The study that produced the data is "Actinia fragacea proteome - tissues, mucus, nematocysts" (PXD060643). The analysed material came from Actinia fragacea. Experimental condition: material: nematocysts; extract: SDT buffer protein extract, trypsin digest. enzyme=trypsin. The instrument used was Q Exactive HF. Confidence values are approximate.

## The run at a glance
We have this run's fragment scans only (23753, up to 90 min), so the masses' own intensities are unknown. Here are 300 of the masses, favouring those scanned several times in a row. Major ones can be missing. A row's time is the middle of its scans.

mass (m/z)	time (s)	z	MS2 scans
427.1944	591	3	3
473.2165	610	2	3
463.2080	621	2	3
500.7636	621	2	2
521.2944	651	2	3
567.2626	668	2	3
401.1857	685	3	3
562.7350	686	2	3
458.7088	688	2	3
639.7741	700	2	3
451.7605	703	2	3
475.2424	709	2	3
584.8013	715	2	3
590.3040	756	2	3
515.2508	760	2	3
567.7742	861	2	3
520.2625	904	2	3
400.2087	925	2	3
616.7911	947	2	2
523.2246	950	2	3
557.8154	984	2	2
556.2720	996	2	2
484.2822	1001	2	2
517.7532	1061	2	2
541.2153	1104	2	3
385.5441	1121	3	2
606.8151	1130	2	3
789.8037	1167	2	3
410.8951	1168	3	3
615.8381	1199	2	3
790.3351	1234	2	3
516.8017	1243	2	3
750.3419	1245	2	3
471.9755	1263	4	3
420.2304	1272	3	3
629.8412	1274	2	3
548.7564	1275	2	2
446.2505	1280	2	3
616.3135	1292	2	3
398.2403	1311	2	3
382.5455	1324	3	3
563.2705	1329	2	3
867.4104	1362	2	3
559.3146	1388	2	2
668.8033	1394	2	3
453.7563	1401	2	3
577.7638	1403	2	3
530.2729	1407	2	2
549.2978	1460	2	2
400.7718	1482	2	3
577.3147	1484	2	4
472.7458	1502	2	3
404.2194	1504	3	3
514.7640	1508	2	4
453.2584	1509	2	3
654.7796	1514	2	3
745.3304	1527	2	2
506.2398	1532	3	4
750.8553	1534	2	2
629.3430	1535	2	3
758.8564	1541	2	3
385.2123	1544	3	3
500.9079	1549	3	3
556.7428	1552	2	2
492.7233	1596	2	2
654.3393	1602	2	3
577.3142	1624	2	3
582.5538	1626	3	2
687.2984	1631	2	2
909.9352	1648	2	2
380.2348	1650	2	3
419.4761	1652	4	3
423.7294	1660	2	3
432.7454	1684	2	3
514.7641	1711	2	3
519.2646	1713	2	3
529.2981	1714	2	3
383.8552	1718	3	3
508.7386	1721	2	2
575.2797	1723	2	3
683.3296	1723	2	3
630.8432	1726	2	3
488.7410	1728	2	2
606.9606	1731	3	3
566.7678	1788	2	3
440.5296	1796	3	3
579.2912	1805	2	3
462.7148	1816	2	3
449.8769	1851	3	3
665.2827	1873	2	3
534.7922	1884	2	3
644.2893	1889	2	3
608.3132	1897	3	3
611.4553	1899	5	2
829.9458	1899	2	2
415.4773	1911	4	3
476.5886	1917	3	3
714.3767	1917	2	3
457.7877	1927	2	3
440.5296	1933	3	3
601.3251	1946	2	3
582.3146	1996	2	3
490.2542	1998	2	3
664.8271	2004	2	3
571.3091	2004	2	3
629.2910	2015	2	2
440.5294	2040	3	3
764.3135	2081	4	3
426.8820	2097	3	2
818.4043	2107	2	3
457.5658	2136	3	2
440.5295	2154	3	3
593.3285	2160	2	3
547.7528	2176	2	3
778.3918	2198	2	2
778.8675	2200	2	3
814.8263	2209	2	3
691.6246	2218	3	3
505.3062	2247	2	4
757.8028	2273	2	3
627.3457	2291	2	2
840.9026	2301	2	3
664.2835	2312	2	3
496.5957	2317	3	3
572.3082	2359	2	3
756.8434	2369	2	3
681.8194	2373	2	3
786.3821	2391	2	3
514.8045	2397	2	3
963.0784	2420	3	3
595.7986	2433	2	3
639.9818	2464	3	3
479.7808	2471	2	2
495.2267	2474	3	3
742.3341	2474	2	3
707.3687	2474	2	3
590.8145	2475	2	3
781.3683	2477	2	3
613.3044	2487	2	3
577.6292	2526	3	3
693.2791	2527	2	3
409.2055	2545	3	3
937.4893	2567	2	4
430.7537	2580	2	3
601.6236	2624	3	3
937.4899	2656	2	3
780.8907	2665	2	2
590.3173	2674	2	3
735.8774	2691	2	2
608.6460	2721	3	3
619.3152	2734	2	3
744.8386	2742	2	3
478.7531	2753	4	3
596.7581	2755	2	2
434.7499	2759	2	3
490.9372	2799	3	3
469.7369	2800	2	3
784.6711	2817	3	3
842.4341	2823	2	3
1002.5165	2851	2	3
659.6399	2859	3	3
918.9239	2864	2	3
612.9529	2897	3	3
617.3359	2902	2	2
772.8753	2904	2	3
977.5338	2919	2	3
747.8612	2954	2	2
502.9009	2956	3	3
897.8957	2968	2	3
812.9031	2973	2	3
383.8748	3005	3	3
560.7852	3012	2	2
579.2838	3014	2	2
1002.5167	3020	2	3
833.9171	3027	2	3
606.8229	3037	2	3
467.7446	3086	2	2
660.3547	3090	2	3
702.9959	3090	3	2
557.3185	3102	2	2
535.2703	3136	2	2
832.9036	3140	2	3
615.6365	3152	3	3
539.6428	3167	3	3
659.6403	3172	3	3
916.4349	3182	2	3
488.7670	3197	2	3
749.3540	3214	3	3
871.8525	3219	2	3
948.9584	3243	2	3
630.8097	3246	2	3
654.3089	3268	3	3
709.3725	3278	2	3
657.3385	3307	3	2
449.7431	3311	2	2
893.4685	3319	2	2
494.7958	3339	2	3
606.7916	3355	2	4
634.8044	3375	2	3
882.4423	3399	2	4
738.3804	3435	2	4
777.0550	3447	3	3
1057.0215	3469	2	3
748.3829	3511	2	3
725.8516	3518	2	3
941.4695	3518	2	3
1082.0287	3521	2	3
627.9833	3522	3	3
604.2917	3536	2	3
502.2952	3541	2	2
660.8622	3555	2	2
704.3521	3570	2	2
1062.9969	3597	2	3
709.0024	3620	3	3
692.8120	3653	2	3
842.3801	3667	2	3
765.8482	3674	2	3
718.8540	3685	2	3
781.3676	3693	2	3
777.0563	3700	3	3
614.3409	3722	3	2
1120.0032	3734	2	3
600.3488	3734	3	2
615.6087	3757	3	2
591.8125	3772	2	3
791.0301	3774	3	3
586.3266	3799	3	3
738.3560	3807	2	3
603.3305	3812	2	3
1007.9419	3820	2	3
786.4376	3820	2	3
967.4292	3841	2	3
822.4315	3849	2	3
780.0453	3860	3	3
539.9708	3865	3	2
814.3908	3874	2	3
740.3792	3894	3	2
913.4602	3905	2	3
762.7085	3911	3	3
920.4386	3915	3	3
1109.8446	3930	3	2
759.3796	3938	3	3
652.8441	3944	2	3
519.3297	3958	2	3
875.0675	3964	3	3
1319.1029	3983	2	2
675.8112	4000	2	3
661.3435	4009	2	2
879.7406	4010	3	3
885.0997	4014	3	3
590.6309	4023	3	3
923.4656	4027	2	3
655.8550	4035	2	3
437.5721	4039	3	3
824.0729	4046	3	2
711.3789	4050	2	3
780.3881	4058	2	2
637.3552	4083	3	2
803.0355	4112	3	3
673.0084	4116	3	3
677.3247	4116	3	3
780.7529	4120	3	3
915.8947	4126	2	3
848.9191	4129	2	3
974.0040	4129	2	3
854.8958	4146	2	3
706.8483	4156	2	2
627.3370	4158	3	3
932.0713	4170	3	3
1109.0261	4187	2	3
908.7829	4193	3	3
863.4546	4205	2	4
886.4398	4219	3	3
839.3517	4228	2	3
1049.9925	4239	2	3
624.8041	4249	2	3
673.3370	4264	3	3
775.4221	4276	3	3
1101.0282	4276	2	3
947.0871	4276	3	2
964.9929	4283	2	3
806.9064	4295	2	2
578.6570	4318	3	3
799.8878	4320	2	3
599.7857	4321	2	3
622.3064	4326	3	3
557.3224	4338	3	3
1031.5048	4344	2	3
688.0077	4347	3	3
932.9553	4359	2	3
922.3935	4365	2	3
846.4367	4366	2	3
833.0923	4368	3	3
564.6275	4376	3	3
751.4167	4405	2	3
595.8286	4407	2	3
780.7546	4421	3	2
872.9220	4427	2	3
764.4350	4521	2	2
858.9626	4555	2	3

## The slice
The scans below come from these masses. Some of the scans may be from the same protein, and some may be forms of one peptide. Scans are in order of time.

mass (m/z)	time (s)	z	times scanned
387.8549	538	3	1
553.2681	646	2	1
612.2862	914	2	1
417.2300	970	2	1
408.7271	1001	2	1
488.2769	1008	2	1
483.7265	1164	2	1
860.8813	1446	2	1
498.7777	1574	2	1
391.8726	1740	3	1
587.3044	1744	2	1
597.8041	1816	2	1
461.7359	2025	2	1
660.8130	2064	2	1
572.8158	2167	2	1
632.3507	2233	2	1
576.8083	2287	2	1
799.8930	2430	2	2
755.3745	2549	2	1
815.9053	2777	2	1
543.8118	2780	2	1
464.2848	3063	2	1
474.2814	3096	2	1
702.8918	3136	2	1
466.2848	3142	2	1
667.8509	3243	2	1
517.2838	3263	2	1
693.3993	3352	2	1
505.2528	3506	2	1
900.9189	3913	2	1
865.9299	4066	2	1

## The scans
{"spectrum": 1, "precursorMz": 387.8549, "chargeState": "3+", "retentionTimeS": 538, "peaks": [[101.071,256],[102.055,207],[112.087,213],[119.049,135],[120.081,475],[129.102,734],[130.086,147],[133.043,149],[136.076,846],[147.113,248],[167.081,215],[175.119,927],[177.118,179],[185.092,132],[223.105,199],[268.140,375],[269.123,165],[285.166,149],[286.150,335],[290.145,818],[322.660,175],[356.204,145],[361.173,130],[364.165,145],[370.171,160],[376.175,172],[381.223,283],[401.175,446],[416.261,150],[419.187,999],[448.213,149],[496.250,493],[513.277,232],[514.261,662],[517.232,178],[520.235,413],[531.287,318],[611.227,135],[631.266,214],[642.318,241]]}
Candidates, best first: {"ERIDQTEDR": "99%"}
From: Tropomyosin-1-like (LOC116306804, A0A6P8J419, Actinia tenebrosa)
Peak assignments: 101.071 is imm Q, 102.055 is a1, 112.087 is imm R-NH3, 175.119 is y1, 268.140 is b2-H2O, 269.123 is b2-NH3, 286.150 is b2, 290.145 is y2, 381.223 is b3-H2O, 401.175 is y3-H2O, 419.187 is y3, 496.250 is b4-H2O, 513.277 is int RIDQ, 514.261 is b4, 520.235 is y4, 631.266 is y5-NH3, 642.318 is b5

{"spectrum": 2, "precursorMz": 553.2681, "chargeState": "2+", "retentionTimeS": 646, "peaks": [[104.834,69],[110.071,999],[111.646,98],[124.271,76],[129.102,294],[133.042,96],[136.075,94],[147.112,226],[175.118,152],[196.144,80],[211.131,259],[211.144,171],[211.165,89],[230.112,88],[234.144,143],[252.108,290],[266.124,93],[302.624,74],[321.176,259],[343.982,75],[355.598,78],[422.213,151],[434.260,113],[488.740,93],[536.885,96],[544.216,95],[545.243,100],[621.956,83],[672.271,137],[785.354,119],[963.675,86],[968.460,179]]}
Candidates, best first: {"HNEYQISSK": "99%"}
From: Sorting nexin-8-like (LOC116302372, A0A6P8IL34, Actinia tenebrosa)
Peak assignments: 110.071 is imm H, 129.102 is y1-H2O, 136.075 is imm Y, 147.112 is y1, 234.144 is y2, 252.108 is b2, 321.176 is y3, 434.260 is y4, 544.216 is b4, 672.271 is b5, 785.354 is b6, 968.460 is y8

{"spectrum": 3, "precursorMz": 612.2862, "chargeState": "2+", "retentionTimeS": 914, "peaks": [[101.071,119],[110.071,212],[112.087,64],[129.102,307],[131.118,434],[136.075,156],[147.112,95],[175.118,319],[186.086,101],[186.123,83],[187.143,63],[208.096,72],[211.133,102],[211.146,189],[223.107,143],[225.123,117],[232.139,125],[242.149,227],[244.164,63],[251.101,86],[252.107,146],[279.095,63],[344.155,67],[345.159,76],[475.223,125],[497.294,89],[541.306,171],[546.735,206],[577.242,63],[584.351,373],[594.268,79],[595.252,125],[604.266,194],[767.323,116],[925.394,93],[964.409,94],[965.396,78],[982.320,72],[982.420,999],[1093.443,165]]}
Candidates, best first: {"LQGGTYENEGR": "99%"}
From: Deleted in malignant brain tumors 1 protein-like isoform X1 (LOC116301326, A0A6P8IHM4, Actinia tenebrosa)
Peak assignments: 101.071 is imm Q, 112.087 is imm R-NH3, 136.075 is imm Y, 175.118 is y1, 186.086 is int QG, 225.123 is b2-NH3, 232.139 is y2, 242.149 is b2, 344.155 is y3-NH3, 475.223 is y4, 546.735 is y10-H2O²⁺, 604.266 is y5, 767.323 is y6, 925.394 is y8, 964.409 is y9-H2O, 965.396 is y9-NH3, 982.420 is y9, 1093.443 is y10-NH3

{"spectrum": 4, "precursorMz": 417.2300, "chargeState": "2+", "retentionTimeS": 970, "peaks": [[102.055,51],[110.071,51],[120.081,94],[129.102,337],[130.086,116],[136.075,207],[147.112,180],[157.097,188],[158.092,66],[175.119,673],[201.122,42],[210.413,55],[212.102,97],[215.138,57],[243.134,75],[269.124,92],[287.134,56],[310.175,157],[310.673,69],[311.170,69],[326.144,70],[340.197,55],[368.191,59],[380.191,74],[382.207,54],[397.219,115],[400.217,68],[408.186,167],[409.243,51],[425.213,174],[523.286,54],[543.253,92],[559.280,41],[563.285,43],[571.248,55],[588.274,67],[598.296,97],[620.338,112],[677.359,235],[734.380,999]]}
Candidates, best first: {"VGGPNVYK": "99%"}
From: legumain (LOC116300537, A0A6P8ICH8, Actinia tenebrosa)
Peak assignments: 129.102 is a2, 130.086 is y1-NH3, 136.075 is imm Y, 147.112 is y1, 157.097 is b2, 212.102 is int PN, 269.124 is int GPN, 310.175 is y2, 310.673 is y5²⁺, 311.170 is b4, 326.144 is int GGPN, 368.191 is int GPNV, 397.219 is a5, 408.186 is b5-NH3, 409.243 is y3, 425.213 is b5, 523.286 is y4, 620.338 is y5, 677.359 is y6, 734.380 is y7

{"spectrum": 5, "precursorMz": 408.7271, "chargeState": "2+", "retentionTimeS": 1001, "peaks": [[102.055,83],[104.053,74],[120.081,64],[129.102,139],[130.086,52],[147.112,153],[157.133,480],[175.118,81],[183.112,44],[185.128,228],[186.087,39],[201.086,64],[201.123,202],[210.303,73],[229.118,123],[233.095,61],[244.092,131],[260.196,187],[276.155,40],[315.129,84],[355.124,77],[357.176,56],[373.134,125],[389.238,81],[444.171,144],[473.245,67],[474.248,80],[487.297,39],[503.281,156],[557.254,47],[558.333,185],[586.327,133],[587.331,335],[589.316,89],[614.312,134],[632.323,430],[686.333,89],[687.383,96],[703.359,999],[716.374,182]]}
Candidates, best first: {"LAENELK": "99%"}
From: Tropomyosin-1-like (LOC116306804, A0A6P8J419, Actinia tenebrosa)
Peak assignments: 102.055 is imm E, 129.102 is y1-H2O, 130.086 is y1-NH3, 147.112 is y1, 157.133 is a2, 185.128 is b2, 201.086 is int AE, 244.092 is int EN, 260.196 is y2, 315.129 is int AEN, 355.124 is int ENE-H2O, 357.176 is int NEL, 373.134 is int ENE, 389.238 is y3, 444.171 is int AENE, 503.281 is y4, 557.254 is b5, 614.312 is y5-H2O, 632.323 is y5, 686.333 is y6-NH3, 703.359 is y6

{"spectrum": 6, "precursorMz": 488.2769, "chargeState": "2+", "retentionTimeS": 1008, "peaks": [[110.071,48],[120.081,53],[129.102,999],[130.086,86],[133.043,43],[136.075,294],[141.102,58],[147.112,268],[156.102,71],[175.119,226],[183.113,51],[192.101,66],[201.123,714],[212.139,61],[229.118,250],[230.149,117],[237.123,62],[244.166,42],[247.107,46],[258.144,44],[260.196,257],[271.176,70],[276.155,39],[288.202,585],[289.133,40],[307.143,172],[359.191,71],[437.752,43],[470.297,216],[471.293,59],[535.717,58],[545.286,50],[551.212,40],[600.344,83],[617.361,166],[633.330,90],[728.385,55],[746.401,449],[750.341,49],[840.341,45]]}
Candidates, best first: {"TKETLDIR": "99%"}
From: Tropomyosin-1-like (LOC116306804, A0A6P8J419, Actinia tenebrosa)
Peak assignments: 175.119 is y1, 212.139 is b2-H2O, 230.149 is b2, 271.176 is y2-NH3, 288.202 is y2, 359.191 is b3, 437.752 is y7²⁺, 617.361 is y5, 728.385 is y6-H2O, 746.401 is y6

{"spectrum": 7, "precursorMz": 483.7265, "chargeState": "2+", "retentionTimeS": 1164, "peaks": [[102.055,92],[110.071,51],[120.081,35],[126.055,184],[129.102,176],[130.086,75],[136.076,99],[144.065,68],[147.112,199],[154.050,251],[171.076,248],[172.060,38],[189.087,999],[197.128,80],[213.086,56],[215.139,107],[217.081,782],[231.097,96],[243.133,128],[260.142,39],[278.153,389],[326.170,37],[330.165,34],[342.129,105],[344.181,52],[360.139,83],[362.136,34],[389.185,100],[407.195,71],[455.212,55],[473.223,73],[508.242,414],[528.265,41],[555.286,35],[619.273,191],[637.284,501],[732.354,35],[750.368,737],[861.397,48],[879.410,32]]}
Candidates, best first: {"SEIETEMK": "99%"}
From: Tropomyosin-1-like (LOC116306804, A0A6P8J419, Actinia tenebrosa)
Peak assignments: 102.055 is imm E, 129.102 is y1-H2O, 130.086 is y1-NH3, 147.112 is y1, 189.087 is a2, 213.086 is int ET-H2O, 215.139 is int EI-CO, 217.081 is b2, 231.097 is int ET, 243.133 is int EI, 260.142 is y2-H2O, 278.153 is y2, 326.170 is int IET-H2O, 330.165 is b3, 342.129 is int ETE-H2O, 344.181 is int IET, 360.139 is int ETE, 362.136 is int TEM, 389.185 is y3-H2O, 407.195 is y3, 473.223 is int EIET, 508.242 is y4, 619.273 is y5-H2O, 637.284 is y5, 732.354 is y6-H2O, 750.368 is y6, 861.397 is y7-H2O, 879.410 is y7

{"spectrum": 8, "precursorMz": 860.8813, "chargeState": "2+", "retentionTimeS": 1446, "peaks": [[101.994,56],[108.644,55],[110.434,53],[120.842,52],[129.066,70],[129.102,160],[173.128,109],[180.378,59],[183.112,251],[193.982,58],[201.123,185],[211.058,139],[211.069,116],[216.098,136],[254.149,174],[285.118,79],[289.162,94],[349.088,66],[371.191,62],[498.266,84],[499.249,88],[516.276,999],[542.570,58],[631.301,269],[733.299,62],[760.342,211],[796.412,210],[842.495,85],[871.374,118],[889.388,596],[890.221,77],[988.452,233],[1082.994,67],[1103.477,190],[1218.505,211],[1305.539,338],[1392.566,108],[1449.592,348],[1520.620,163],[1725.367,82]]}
Candidates, best first: {"LSAGSSDDVEEDPTGNK": "99%"}
From: Splicing factor 3B subunit 3 (LOC116300585, A0A6P8I9Q4, Actinia tenebrosa)
Peak assignments: 129.066 is int AG, 129.102 is y1-H2O, 173.128 is a2, 183.112 is b2-H2O, 201.123 is b2, 216.098 is int SAG, 254.149 is b3-H2O, 498.266 is y5-H2O, 499.249 is y5-NH3, 516.276 is y5, 631.301 is y6, 733.299 is b8, 760.342 is y7, 871.374 is y8-H2O, 889.388 is y8, 988.452 is y9, 1103.477 is y10, 1218.505 is y11, 1305.539 is y12, 1392.566 is y13, 1449.592 is y14, 1520.620 is y15

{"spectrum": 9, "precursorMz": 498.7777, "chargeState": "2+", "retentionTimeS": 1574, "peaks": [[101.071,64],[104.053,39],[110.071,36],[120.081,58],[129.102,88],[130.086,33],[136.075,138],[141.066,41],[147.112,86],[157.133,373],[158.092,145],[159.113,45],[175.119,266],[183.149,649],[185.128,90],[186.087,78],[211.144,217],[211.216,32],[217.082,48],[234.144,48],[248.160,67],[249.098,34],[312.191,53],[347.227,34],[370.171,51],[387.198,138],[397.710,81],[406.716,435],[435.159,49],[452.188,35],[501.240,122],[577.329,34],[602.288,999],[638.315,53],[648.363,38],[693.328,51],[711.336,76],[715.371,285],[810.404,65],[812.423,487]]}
Candidates, best first: {"AIPITNPDR": "99%"}
From: Uncharacterized protein LOC116306407 (LOC116306407, A0A6P8IYR6, Actinia tenebrosa)
Peak assignments: 157.133 is a2, 158.092 is y1-NH3, 175.119 is y1, 183.149 is int IP-CO, 185.128 is b2, 211.144 is int IP, 312.191 is int PIT, 370.171 is y3-NH3, 387.198 is y3, 397.710 is y7-H2O²⁺, 406.716 is y7²⁺, 501.240 is y4, 602.288 is y5, 638.315 is int PITNPD, 715.371 is y6, 812.423 is y7

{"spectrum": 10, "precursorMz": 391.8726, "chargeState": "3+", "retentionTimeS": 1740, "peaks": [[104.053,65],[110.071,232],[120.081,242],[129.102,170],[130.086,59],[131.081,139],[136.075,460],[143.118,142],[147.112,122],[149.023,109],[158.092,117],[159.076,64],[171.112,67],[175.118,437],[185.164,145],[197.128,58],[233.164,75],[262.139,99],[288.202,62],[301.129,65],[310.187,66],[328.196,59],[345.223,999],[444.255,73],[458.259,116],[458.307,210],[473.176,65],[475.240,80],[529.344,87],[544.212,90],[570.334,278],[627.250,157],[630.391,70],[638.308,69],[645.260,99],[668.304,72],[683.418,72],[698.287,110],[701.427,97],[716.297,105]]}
Candidates, best first: {"DGYHATAIGIR": "99%"}
From: Uncharacterized protein LOC116306407 (LOC116306407, A0A6P8IYR6, Actinia tenebrosa)
Peak assignments: 110.071 is imm H, 136.075 is imm Y, 143.118 is int IG-CO, 158.092 is y1-NH3, 171.112 is int IG, 175.118 is y1, 288.202 is y2, 301.129 is int YH, 328.196 is y3-NH3, 345.223 is y3, 458.307 is y4, 473.176 is b4, 529.344 is y5, 544.212 is b5, 627.250 is b6-H2O, 630.391 is y6, 645.260 is b6, 683.418 is y7-H2O, 698.287 is b7-H2O, 701.427 is y7, 716.297 is b7

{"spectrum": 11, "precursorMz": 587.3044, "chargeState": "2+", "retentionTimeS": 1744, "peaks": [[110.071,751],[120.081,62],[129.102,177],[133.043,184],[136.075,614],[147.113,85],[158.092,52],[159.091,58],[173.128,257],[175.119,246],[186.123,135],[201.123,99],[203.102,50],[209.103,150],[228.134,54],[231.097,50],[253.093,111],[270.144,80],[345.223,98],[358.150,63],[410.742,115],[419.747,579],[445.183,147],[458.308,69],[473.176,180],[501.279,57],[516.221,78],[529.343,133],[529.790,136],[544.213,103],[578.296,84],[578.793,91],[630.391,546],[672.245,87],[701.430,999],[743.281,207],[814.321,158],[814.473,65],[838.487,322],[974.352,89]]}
Same neutral mass as scan 10, in a different charge state and at about the same time. Recurring here: scan 10's b4, b5, y1, y3, y4, y5, y6 and y7.
Candidates, best first: {"DGYHATAIGIR": "99%"}
From: Uncharacterized protein LOC116306407 (LOC116306407, A0A6P8IYR6, Actinia tenebrosa)
Peak assignments: 110.071 is imm H, 136.075 is imm Y, 158.092 is y1-NH3, 175.119 is y1, 209.103 is int HA, 345.223 is y3, 358.150 is int GYH, 410.742 is y8-H2O²⁺, 419.747 is y8²⁺, 445.183 is a4, 458.308 is y4, 473.176 is b4, 501.279 is y9²⁺, 516.221 is a5, 529.343 is y5, 529.790 is y10²⁺, 544.213 is b5, 578.296 is p-H2O²⁺, 578.793 is p-NH3²⁺, 630.391 is y6, 701.430 is y7, 838.487 is y8

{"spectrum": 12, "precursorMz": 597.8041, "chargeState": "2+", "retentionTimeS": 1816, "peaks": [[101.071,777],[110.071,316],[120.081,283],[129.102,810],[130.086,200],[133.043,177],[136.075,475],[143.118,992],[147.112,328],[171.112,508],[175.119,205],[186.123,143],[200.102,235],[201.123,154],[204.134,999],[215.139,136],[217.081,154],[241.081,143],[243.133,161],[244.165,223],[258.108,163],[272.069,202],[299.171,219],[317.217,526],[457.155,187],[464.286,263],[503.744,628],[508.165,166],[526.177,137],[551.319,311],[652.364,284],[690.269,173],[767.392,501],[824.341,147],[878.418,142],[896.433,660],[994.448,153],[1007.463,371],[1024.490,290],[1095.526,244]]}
Candidates, best first: {"VAQEDTSFIGK": "99%"}
From: NADPH--cytochrome P450 reductase (LOC116303339, A0A6P8IPB5, Actinia tenebrosa)
Peak assignments: 101.071 is imm Q, 120.081 is imm F, 129.102 is y1-H2O, 130.086 is y1-NH3, 143.118 is a2, 147.112 is y1, 171.112 is b2, 186.123 is y2-H2O, 200.102 is int AQ, 204.134 is y2, 217.081 is int DT, 258.108 is int QE, 299.171 is b3, 317.217 is y3, 464.286 is y4, 503.744 is y9-H2O²⁺, 551.319 is y5, 652.364 is y6, 767.392 is y7, 878.418 is y8-H2O, 896.433 is y8, 1007.463 is y9-NH3, 1024.490 is y9, 1095.526 is y10

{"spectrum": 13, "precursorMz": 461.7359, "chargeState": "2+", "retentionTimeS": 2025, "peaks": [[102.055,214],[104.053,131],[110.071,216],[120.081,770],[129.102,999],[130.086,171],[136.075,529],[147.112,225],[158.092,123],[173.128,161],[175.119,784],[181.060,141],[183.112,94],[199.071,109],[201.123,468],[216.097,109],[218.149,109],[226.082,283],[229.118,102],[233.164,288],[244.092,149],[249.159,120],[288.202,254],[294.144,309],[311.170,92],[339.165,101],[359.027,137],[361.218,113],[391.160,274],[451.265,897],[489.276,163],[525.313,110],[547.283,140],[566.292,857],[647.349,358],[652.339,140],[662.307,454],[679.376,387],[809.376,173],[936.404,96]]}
Candidates, best first: {"ENLDYLR": "90%"}
From: trans-L-3-hydroxyproline dehydratase (LOC116300698, A0A6P8IFF2, Actinia tenebrosa)
Peak assignments: 102.055 is a1, 136.075 is imm Y, 158.092 is y1-NH3, 175.119 is y1, 201.123 is int LD-CO, 216.097 is a2, 226.082 is b2-H2O, 229.118 is int LD, 244.092 is b2, 288.202 is y2, 339.165 is b3-H2O, 451.265 is y3, 566.292 is y4, 679.376 is y5

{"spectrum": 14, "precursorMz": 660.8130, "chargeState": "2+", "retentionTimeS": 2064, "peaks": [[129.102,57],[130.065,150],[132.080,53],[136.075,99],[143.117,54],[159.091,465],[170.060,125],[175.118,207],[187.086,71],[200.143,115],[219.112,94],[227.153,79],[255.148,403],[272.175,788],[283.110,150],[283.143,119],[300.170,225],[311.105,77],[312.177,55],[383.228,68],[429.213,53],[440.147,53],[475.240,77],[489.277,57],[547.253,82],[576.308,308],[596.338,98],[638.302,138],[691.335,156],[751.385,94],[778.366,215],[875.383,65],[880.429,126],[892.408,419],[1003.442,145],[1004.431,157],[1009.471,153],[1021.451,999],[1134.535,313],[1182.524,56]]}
Candidates, best first: {"WLENSDSSNLR": "99%"}
From: legumain (LOC116300537, A0A6P8ICH8, Actinia tenebrosa)
Peak assignments: 159.091 is imm W, 175.118 is y1, 272.175 is a2, 300.170 is b2, 429.213 is b3, 489.277 is y4, 576.308 is y5, 691.335 is y6, 778.366 is y7, 875.383 is y8-NH3, 892.408 is y8, 1003.442 is y9-H2O, 1004.431 is y9-NH3, 1021.451 is y9, 1134.535 is y10
Probable co-eluting peptide: M(ox)YEELYYHR [z=2] - 311.105 is b2, 312.177 is y2, 440.147 is b3, 475.240 is y3, 638.302 is y4, 751.385 is y5, 880.429 is y6, 1009.471 is y7

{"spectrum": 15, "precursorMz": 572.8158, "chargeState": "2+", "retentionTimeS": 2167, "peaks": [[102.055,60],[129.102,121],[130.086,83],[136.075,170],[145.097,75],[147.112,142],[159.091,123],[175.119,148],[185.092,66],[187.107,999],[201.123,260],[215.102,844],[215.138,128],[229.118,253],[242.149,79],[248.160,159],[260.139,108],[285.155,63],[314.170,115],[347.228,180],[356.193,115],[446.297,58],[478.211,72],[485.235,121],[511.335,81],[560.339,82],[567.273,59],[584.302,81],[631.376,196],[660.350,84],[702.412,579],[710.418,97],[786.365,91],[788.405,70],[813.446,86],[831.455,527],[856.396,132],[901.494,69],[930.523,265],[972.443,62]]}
Candidates, best first: {"DVVEAANVVTK": "99%"}
From: trans-L-3-hydroxyproline dehydratase (LOC116300698, A0A6P8IFF2, Actinia tenebrosa)
Peak assignments: 102.055 is imm E, 129.102 is y1-H2O, 130.086 is y1-NH3, 147.112 is y1, 187.107 is a2, 201.123 is int VT, 215.102 is b2, 229.118 is int VE, 248.160 is y2, 285.155 is int ANV, 314.170 is b3, 347.228 is y3, 356.193 is int AANV, 446.297 is y4, 560.339 is y5, 567.273 is b6-H2O, 631.376 is y6, 702.412 is y7, 813.446 is y8-H2O, 831.455 is y8, 930.523 is y9

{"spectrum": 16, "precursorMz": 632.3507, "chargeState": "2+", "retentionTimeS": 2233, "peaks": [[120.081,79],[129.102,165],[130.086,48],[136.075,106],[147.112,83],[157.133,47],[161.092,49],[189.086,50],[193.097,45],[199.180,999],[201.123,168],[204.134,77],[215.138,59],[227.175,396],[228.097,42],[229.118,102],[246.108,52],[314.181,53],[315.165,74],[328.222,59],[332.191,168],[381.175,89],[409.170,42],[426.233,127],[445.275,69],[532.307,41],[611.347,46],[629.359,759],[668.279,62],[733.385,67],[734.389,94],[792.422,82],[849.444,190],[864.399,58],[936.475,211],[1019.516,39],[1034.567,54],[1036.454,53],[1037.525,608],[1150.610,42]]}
Candidates, best first: {"IITSGYPSIQGK": "99%"}
From: trans-L-3-hydroxyproline dehydratase (LOC116300698, A0A6P8IFF2, Actinia tenebrosa)
Peak assignments: 129.102 is y1-H2O, 130.086 is y1-NH3, 136.075 is imm Y, 147.112 is y1, 161.092 is int TS-CO, 189.086 is int TS, 199.180 is a2, 201.123 is int SI, 204.134 is y2, 215.138 is int IT, 227.175 is b2, 228.097 is int TSG-H2O, 246.108 is int TSG, 314.181 is y3-H2O, 315.165 is y3-NH3, 328.222 is b3, 332.191 is y3, 409.170 is int TSGY, 426.233 is int PSIQ, 445.275 is y4, 532.307 is y5, 611.347 is y6-H2O, 629.359 is y6, 792.422 is y7, 849.444 is y8, 936.475 is y9, 1019.516 is y10-H2O, 1037.525 is y10, 1150.610 is y11

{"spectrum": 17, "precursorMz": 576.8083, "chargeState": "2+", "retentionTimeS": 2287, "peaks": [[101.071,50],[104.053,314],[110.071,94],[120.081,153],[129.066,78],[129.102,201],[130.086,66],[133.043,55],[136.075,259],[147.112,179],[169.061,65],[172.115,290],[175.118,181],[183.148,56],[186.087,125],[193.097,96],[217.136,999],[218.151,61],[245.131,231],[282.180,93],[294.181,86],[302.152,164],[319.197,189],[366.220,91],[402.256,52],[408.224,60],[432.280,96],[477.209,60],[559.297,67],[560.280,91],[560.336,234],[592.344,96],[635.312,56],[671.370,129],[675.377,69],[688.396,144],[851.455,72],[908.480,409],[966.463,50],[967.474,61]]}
Candidates, best first: {"MLGYQGAITAK": "99%"}
From: Deleted in malignant brain tumors 1 protein-like isoform X1 (LOC116301326, A0A6P8IHM4, Actinia tenebrosa)
Peak assignments: 101.071 is imm Q, 104.053 is imm M, 129.066 is int GA, 129.102 is y1-H2O, 130.086 is y1-NH3, 136.075 is imm Y, 147.112 is y1, 186.087 is int QG, 217.136 is a2, 218.151 is y2, 245.131 is b2, 302.152 is b3, 319.197 is y3, 432.280 is y4, 560.336 is y6, 671.370 is y7-NH3, 688.396 is y7, 851.455 is y8, 908.480 is y9

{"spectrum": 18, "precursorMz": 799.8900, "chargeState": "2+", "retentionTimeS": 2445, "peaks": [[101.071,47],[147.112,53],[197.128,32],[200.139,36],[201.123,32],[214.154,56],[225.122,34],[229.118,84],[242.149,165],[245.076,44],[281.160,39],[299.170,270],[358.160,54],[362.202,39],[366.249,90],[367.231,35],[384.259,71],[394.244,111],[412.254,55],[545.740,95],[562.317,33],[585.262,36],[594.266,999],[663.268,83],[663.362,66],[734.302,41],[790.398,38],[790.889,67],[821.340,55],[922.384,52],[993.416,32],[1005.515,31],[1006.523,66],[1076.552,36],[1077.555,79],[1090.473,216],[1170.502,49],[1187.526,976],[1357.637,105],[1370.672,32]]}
Candidates, best first: {"QLGLPPATSAPC(cam)C(cam)AR": "99%"}
From: Deleted in malignant brain tumors 1 protein-like (LOC116299051, A0A6P8I4Q3, Actinia tenebrosa)
Peak assignments: 101.071 is a1, 214.154 is a2, 225.122 is b2-NH3, 242.149 is b2, 281.160 is b3-H2O, 299.170 is b3, 384.259 is a4, 394.244 is b4-H2O, 412.254 is b4, 545.740 is y10²⁺, 585.262 is y11-H2O²⁺, 594.266 is y11²⁺, 663.268 is y5, 734.302 is y6, 790.889 is p-H2O²⁺, 821.340 is y7, 922.384 is y8, 993.416 is y9, 1090.473 is y10, 1170.502 is y11-NH3, 1187.526 is y11, 1357.637 is y13

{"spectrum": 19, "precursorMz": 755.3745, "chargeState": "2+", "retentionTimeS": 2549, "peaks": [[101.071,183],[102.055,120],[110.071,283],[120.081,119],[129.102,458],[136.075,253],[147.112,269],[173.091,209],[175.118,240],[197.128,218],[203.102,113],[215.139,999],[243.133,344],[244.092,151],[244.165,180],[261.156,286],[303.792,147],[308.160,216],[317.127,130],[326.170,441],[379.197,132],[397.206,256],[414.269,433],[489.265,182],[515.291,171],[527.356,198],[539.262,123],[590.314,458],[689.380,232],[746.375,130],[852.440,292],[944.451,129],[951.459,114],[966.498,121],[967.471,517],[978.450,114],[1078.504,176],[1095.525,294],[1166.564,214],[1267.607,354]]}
Candidates, best first: {"EITAQDYVTEVNK": "99%"}
From: Phosducin-like protein 3 (LOC116290070, A0A6P8HBB9, Actinia tenebrosa)
Peak assignments: 101.071 is imm Q, 102.055 is a1, 129.102 is y1-H2O, 136.075 is imm Y, 147.112 is y1, 173.091 is int TA, 215.139 is a2, 243.133 is b2, 244.092 is int QD, 261.156 is y2, 326.170 is b3-H2O, 397.206 is b4-H2O, 489.265 is y4, 539.262 is y9-H2O²⁺, 590.314 is y5, 689.380 is y6, 746.375 is p-H2O²⁺, 852.440 is y7, 967.471 is y8, 1078.504 is y9-NH3, 1095.525 is y9, 1166.564 is y10, 1267.607 is y11

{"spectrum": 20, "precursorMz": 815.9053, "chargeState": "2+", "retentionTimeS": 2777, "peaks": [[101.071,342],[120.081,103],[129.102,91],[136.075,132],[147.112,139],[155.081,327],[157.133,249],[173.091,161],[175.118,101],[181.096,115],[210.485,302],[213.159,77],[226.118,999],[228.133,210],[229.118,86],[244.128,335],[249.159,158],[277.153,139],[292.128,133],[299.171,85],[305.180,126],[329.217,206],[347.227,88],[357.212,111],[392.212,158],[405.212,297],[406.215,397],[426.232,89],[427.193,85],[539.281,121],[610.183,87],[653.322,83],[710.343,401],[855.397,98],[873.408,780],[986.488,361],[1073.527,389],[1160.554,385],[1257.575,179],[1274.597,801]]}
Candidates, best first: {"ATAINSSIYGNFSGTK": "99%"}
From: Splicing factor 3B subunit 3 (LOC116300585, A0A6P8I9Q4, Actinia tenebrosa)
Peak assignments: 120.081 is imm F, 129.102 is y1-H2O, 136.075 is imm Y, 147.112 is y1, 155.081 is b2-H2O, 173.091 is b2, 226.118 is b3-H2O, 228.133 is int IN, 244.128 is b3, 249.159 is int IY-CO, 277.153 is int IY, 292.128 is int FSG, 299.171 is int AIN, 305.180 is y3, 329.217 is a4, 357.212 is b4, 392.212 is y4, 539.281 is y5, 653.322 is y6, 710.343 is y7, 855.397 is y8-H2O, 873.408 is y8, 986.488 is y9, 1073.527 is y10, 1160.554 is y11, 1257.575 is y12-NH3, 1274.597 is y12

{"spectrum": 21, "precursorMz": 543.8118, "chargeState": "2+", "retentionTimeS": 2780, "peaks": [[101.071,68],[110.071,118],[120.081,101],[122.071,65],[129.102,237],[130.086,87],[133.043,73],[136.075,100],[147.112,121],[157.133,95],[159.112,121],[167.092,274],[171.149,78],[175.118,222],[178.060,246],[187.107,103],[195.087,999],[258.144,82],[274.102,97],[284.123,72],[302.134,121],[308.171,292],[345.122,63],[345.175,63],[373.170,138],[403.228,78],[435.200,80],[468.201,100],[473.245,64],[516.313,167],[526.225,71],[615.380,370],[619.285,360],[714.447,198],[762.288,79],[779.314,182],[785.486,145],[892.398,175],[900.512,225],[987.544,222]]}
Candidates, best first: {"VSDAVVLLDR": "99%"}
From: Uridine 5'-monophosphate synthase (LOC116291302, A0A6P8HD47, Actinia tenebrosa)
Peak assignments: 159.112 is a2, 175.118 is y1, 187.107 is b2, 274.102 is int SDA, 284.123 is b3-H2O, 302.134 is b3, 345.175 is a4, 373.170 is b4, 403.228 is y3, 516.313 is y4, 615.380 is y5, 714.447 is y6, 785.486 is y7, 900.512 is y8, 987.544 is y9

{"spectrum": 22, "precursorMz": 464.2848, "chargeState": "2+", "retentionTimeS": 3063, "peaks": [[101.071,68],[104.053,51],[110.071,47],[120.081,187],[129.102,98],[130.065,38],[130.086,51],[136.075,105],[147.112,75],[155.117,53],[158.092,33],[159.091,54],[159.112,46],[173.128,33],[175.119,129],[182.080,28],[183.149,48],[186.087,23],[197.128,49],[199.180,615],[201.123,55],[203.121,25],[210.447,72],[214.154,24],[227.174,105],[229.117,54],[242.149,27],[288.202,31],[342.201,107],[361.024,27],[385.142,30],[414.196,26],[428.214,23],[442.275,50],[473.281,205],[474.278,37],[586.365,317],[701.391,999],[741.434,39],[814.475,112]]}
Candidates, best first: {"LIDLGQLR": "99%"}
From: trans-L-3-hydroxyproline dehydratase (LOC116300698, A0A6P8IFF2, Actinia tenebrosa)
Peak assignments: 101.071 is imm Q, 158.092 is y1-NH3, 175.119 is y1, 186.087 is int GQ, 199.180 is a2, 201.123 is int ID-CO, 214.154 is int QL-CO, 227.174 is b2, 229.117 is int ID, 242.149 is int QL, 288.202 is y2, 342.201 is b3, 414.196 is int DLGQ, 473.281 is y4, 586.365 is y5, 701.391 is y6, 814.475 is y7

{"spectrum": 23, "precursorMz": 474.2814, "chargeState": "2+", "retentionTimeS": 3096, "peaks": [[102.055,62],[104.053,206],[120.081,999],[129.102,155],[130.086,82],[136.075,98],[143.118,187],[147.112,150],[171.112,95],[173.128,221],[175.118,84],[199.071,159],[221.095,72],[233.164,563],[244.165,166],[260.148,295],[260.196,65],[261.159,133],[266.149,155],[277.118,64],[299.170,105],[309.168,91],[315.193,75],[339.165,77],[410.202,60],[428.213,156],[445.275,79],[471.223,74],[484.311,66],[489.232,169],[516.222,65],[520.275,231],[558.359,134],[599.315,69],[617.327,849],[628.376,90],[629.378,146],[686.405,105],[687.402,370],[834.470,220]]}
Candidates, best first: {"LFEINAIK": "99%"}
From: Uridine 5'-monophosphate synthase (LOC116291302, A0A6P8HD47, Actinia tenebrosa)
Peak assignments: 102.055 is imm E, 120.081 is imm F, 129.102 is y1-H2O, 130.086 is y1-NH3, 147.112 is y1, 233.164 is a2, 260.196 is y2, 261.159 is b2, 277.118 is int FE, 299.170 is int INA, 428.213 is int EINA, 445.275 is y4, 558.359 is y5, 599.315 is b5-H2O, 617.327 is b5, 687.402 is y6, 834.470 is y7

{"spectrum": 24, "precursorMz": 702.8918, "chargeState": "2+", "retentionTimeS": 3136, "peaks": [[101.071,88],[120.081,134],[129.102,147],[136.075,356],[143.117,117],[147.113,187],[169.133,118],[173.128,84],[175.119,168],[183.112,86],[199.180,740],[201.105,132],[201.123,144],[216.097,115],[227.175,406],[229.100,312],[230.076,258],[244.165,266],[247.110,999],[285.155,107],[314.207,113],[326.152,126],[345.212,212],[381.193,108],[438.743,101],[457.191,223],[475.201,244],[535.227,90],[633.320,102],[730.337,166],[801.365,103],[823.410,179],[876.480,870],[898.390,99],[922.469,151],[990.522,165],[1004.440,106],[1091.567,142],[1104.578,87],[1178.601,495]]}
Candidates, best first: {"ILSTNPSSFITPK": "99%"}
From: ATP-binding cassette sub-family D member 3-like (LOC116287936, A0A6P8HCT3, Actinia tenebrosa)
Peak assignments: 120.081 is imm F, 129.102 is y1-H2O, 147.113 is y1, 173.128 is int LS-CO, 183.112 is int LS-H2O, 199.180 is a2, 201.123 is int LS, 216.097 is int TN, 227.175 is b2, 244.165 is y2, 314.207 is b3, 345.212 is y3, 438.743 is y8²⁺, 633.320 is int PSSFIT, 876.480 is y8, 990.522 is y9, 1091.567 is y10, 1178.601 is y11

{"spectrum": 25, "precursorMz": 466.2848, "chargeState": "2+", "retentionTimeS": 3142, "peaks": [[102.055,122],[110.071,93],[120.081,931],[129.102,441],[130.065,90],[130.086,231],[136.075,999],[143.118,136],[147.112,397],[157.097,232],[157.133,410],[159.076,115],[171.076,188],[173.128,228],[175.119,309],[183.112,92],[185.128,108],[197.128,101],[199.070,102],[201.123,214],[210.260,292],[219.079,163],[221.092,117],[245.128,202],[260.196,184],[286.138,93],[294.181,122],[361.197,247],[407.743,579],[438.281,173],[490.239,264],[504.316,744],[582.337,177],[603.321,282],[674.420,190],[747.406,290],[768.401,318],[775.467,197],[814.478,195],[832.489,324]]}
Candidates, best first: {"VGTGLPFIK": "99%"}
From: Protein-S-isoprenylcysteine O-methyltransferase (LOC116308219, A0A6P8JD67, Actinia tenebrosa)
Peak assignments: 120.081 is imm F, 129.102 is a2, 130.086 is y1-NH3, 147.112 is y1, 157.097 is b2, 159.076 is int GT, 245.128 is int PF, 260.196 is y2, 407.743 is y8-H2O²⁺, 504.316 is y4, 674.420 is y6, 775.467 is y7, 814.478 is y8-H2O, 832.489 is y8

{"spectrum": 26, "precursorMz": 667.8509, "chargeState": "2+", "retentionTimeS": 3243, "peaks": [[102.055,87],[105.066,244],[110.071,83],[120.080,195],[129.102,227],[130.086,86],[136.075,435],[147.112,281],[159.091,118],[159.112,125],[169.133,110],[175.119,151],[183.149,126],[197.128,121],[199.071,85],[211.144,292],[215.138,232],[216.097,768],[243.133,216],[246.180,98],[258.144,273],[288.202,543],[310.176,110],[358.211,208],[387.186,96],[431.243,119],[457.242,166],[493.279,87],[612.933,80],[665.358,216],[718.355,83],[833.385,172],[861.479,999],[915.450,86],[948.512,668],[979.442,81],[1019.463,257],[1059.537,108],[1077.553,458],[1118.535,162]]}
Candidates, best first: {"SGIESPVYVDLR": "99%"}
From: Uridine 5'-monophosphate synthase (LOC116291302, A0A6P8HD47, Actinia tenebrosa)
Peak assignments: 102.055 is imm E, 136.075 is imm Y, 169.133 is int PV-CO, 175.119 is y1, 197.128 is int PV, 215.138 is int IE-CO, 243.133 is int IE, 258.144 is b3, 288.202 is y2, 387.186 is b4, 431.243 is y7²⁺, 665.358 is y5, 861.479 is y7, 948.512 is y8, 1059.537 is y9-H2O, 1077.553 is y9

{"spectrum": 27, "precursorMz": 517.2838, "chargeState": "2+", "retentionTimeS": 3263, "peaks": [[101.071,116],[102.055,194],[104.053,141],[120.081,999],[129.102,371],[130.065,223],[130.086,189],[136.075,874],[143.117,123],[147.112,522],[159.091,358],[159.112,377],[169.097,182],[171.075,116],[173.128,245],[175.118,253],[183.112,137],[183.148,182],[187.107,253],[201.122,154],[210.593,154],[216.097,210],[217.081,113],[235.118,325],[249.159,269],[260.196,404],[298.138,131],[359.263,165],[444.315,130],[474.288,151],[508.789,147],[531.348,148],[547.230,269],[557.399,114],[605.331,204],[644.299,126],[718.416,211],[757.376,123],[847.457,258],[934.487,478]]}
Candidates, best first: {"VSELMDVLK": "99%"}
From: ATP-binding cassette sub-family D member 3-like (LOC116287936, A0A6P8HCT3, Actinia tenebrosa)
Peak assignments: 102.055 is imm E, 104.053 is imm M, 129.102 is y1-H2O, 130.086 is y1-NH3, 147.112 is y1, 159.112 is a2, 169.097 is b2-H2O, 187.107 is b2, 260.196 is y2, 298.138 is b3-H2O, 359.263 is y3, 474.288 is y4, 605.331 is y5, 718.416 is y6, 847.457 is y7, 934.487 is y8

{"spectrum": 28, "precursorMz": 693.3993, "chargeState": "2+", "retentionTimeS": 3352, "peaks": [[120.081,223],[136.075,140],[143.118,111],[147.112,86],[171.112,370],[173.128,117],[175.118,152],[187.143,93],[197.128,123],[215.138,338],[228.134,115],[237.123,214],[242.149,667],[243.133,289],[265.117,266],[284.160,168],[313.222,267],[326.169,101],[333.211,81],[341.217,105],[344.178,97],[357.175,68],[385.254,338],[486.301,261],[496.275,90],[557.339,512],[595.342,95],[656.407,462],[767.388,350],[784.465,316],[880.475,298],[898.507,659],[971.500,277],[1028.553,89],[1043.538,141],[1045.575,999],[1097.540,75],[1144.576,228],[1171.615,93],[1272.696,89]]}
Candidates, best first: {"LGAVFNQVATPLR": "99%"}
From: Splicing factor 3B subunit 3 (LOC116300585, A0A6P8I9Q4, Actinia tenebrosa)
Peak assignments: 120.081 is imm F, 143.118 is a2, 171.112 is b2, 175.118 is y1, 228.134 is int QV, 242.149 is b3, 313.222 is a4, 341.217 is b4, 385.254 is y3, 486.301 is y4, 557.339 is y5, 656.407 is y6, 784.465 is y7, 898.507 is y8, 1028.553 is y9-NH3, 1045.575 is y9, 1272.696 is y12

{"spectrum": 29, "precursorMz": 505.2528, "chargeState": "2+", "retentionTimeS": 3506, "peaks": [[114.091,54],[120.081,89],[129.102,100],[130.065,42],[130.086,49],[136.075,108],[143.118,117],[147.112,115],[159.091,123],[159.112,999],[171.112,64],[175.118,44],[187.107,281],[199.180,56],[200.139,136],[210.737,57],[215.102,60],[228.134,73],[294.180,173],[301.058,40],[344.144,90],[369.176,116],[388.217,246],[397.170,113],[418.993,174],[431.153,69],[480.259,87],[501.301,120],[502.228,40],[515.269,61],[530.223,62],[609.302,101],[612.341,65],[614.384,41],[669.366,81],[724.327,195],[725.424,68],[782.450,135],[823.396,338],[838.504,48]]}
Candidates, best first: {"SVVDEWFK": "99%"}
From: Cystathionine beta-synthase (LOC116305218, A0A6P8IUH2, Actinia tenebrosa)
Peak assignments: 120.081 is imm F, 129.102 is y1-H2O, 130.086 is y1-NH3, 147.112 is y1, 159.091 is imm W, 159.112 is a2, 187.107 is b2, 215.102 is int VD, 294.180 is y2, 344.144 is int VDE, 431.153 is int DEW, 480.259 is y3, 530.223 is int VDEW, 609.302 is y4, 724.327 is y5, 823.396 is y6

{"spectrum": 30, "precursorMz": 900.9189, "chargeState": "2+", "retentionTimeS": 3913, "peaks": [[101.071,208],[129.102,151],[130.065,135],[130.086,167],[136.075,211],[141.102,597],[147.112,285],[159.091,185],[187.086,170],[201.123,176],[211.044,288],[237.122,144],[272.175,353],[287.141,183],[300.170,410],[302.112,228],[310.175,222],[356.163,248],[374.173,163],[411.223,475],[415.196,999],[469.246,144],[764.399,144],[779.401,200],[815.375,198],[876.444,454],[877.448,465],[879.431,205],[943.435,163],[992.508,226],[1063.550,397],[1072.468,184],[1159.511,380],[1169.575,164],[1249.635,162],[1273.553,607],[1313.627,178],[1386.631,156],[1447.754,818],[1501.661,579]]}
Candidates, best first: {"LWDLNSEQC(cam)MITYK": "99%"}
From: Methylosome protein 50-like (LOC116306902, A0A6P8J6G2, Actinia tenebrosa)
Peak assignments: 101.071 is imm Q, 129.102 is y1-H2O, 130.086 is y1-NH3, 136.075 is imm Y, 147.112 is y1, 159.091 is imm W, 272.175 is a2, 300.170 is b2, 302.112 is int WD, 310.175 is y2, 411.223 is y3, 415.196 is b3, 815.375 is y6, 943.435 is y7, 1072.468 is y8, 1159.511 is y9, 1273.553 is y10, 1386.631 is y11, 1501.661 is y12

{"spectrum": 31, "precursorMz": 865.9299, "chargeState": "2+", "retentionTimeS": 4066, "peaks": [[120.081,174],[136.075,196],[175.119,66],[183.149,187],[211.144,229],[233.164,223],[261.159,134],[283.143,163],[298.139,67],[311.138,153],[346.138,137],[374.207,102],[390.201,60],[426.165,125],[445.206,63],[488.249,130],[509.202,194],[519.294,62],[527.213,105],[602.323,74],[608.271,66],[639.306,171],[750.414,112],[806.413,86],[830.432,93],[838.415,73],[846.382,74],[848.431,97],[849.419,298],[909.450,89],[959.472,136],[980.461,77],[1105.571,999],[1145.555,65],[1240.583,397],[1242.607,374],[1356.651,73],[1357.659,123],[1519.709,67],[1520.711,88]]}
Candidates, best first: {"YFDTVPVATSMC(cam)VLK": "99%"}
From: Splicing factor 3B subunit 3 (LOC116300585, A0A6P8I9Q4, Actinia tenebrosa)
Peak assignments: 120.081 is imm F, 136.075 is imm Y, 283.143 is a2, 311.138 is b2, 426.165 is b3, 509.202 is b4-H2O, 519.294 is y4, 527.213 is b4, 608.271 is b5-H2O, 838.415 is y7, 909.450 is y8, 1105.571 is y10

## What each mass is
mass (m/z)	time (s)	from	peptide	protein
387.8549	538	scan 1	ERIDQTEDR	Tropomyosin-1-like (A0A6P8J419)
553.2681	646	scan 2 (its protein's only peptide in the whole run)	HNEYQISSK	Sorting nexin-8-like (A0A6P8IL34) (rests on one peptide)
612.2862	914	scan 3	LQGGTYENEGR	Deleted in malignant brain tumors 1 protein-like isoform X1 (A0A6P8IHM4)
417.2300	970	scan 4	VGGPNVYK	legumain (A0A6P8ICH8)
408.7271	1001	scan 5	LAENELK	Tropomyosin-1-like (A0A6P8J419)
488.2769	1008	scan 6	TKETLDIR	Tropomyosin-1-like (A0A6P8J419)
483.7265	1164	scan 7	SEIETEMK	Tropomyosin-1-like (A0A6P8J419)
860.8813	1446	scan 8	LSAGSSDDVEEDPTGNK	Splicing factor 3B subunit 3 (A0A6P8I9Q4)
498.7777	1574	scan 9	AIPITNPDR	Uncharacterized protein LOC116306407 (A0A6P8IYR6)
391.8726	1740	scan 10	DGYHATAIGIR	Uncharacterized protein LOC116306407 (A0A6P8IYR6)
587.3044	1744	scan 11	DGYHATAIGIR	Uncharacterized protein LOC116306407 (A0A6P8IYR6)
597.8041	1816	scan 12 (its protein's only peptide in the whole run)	VAQEDTSFIGK	NADPH--cytochrome P450 reductase (A0A6P8IPB5) (rests on one peptide)
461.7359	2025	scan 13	ENLDYLR	trans-L-3-hydroxyproline dehydratase (A0A6P8IFF2)
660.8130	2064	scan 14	WLENSDSSNLR	legumain (A0A6P8ICH8)
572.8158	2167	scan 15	DVVEAANVVTK	trans-L-3-hydroxyproline dehydratase (A0A6P8IFF2)
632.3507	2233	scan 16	IITSGYPSIQGK	trans-L-3-hydroxyproline dehydratase (A0A6P8IFF2)
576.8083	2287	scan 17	MLGYQGAITAK	Deleted in malignant brain tumors 1 protein-like isoform X1 (A0A6P8IHM4)
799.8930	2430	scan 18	QLGLPPATSAPC(cam)C(cam)AR	Deleted in malignant brain tumors 1 protein-like (A0A6P8I4Q3)
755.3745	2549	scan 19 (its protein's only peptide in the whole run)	EITAQDYVTEVNK	Phosducin-like protein 3 (A0A6P8HBB9) (rests on one peptide)
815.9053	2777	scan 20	ATAINSSIYGNFSGTK	Splicing factor 3B subunit 3 (A0A6P8I9Q4)
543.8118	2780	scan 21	VSDAVVLLDR	Uridine 5'-monophosphate synthase (A0A6P8HD47)
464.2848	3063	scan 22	LIDLGQLR	trans-L-3-hydroxyproline dehydratase (A0A6P8IFF2)
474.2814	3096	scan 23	LFEINAIK	Uridine 5'-monophosphate synthase (A0A6P8HD47)
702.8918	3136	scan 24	ILSTNPSSFITPK	ATP-binding cassette sub-family D member 3-like (A0A6P8HCT3)
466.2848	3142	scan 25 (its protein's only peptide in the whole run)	VGTGLPFIK	Protein-S-isoprenylcysteine O-methyltransferase (A0A6P8JD67) (rests on one peptide)
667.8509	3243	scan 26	SGIESPVYVDLR	Uridine 5'-monophosphate synthase (A0A6P8HD47)
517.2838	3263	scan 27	VSELMDVLK	ATP-binding cassette sub-family D member 3-like (A0A6P8HCT3)
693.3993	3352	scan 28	LGAVFNQVATPLR	Splicing factor 3B subunit 3 (A0A6P8I9Q4)
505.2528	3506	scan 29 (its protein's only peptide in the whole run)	SVVDEWFK	Cystathionine beta-synthase (A0A6P8IUH2) (rests on one peptide)
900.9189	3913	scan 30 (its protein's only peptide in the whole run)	LWDLNSEQC(cam)MITYK	Methylosome protein 50-like (A0A6P8J6G2) (rests on one peptide)
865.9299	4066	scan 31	YFDTVPVATSMC(cam)VLK	Splicing factor 3B subunit 3 (A0A6P8I9Q4)

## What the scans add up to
- Scans 1, 5, 6 and 7: 4 peptides of Tropomyosin-1-like (LOC116306804, A0A6P8J419, Actinia tenebrosa). These scans cover residues 19-27, 66-73, 126-132 and 232-239 of its 252 residues.
- Scans 3 and 17: 2 peptides of Deleted in malignant brain tumors 1 protein-like isoform X1 (LOC116301326, A0A6P8IHM4, Actinia tenebrosa). These scans cover residues 239-249 and 276-286 of its 355 residues.
- Scans 4 and 14: 2 peptides of legumain (LOC116300537, A0A6P8ICH8, Actinia tenebrosa). These scans cover residues 93-100 and 241-251 of its 439 residues.
- Scans 8, 20, 28 and 31: 4 peptides of Splicing factor 3B subunit 3 (LOC116300585, A0A6P8I9Q4, Actinia tenebrosa). These scans cover residues 11-26, 329-343, 767-779 and 1058-1074 of its 1217 residues.
- Scans 9, 10 and 11: 2 peptides of Uncharacterized protein LOC116306407 (LOC116306407, A0A6P8IYR6, Actinia tenebrosa). These scans cover residues 218-226 and 255-265 of its 265 residues.
- Scans 13, 15, 16 and 22: 4 peptides of trans-L-3-hydroxyproline dehydratase (LOC116300698, A0A6P8IFF2, Actinia tenebrosa). These scans cover residues 24-35, 46-52, 202-212 and 283-290 of its 347 residues.
- Scans 21, 23 and 26: 3 peptides of Uridine 5'-monophosphate synthase (LOC116291302, A0A6P8HD47, Actinia tenebrosa). These scans cover residues 12-19, 27-38 and 143-152 of its 471 residues.
- Scans 24 and 27: 2 peptides of ATP-binding cassette sub-family D member 3-like (LOC116287936, A0A6P8HCT3, Actinia tenebrosa). These scans cover residues 7-19 and 404-412 of its 679 residues.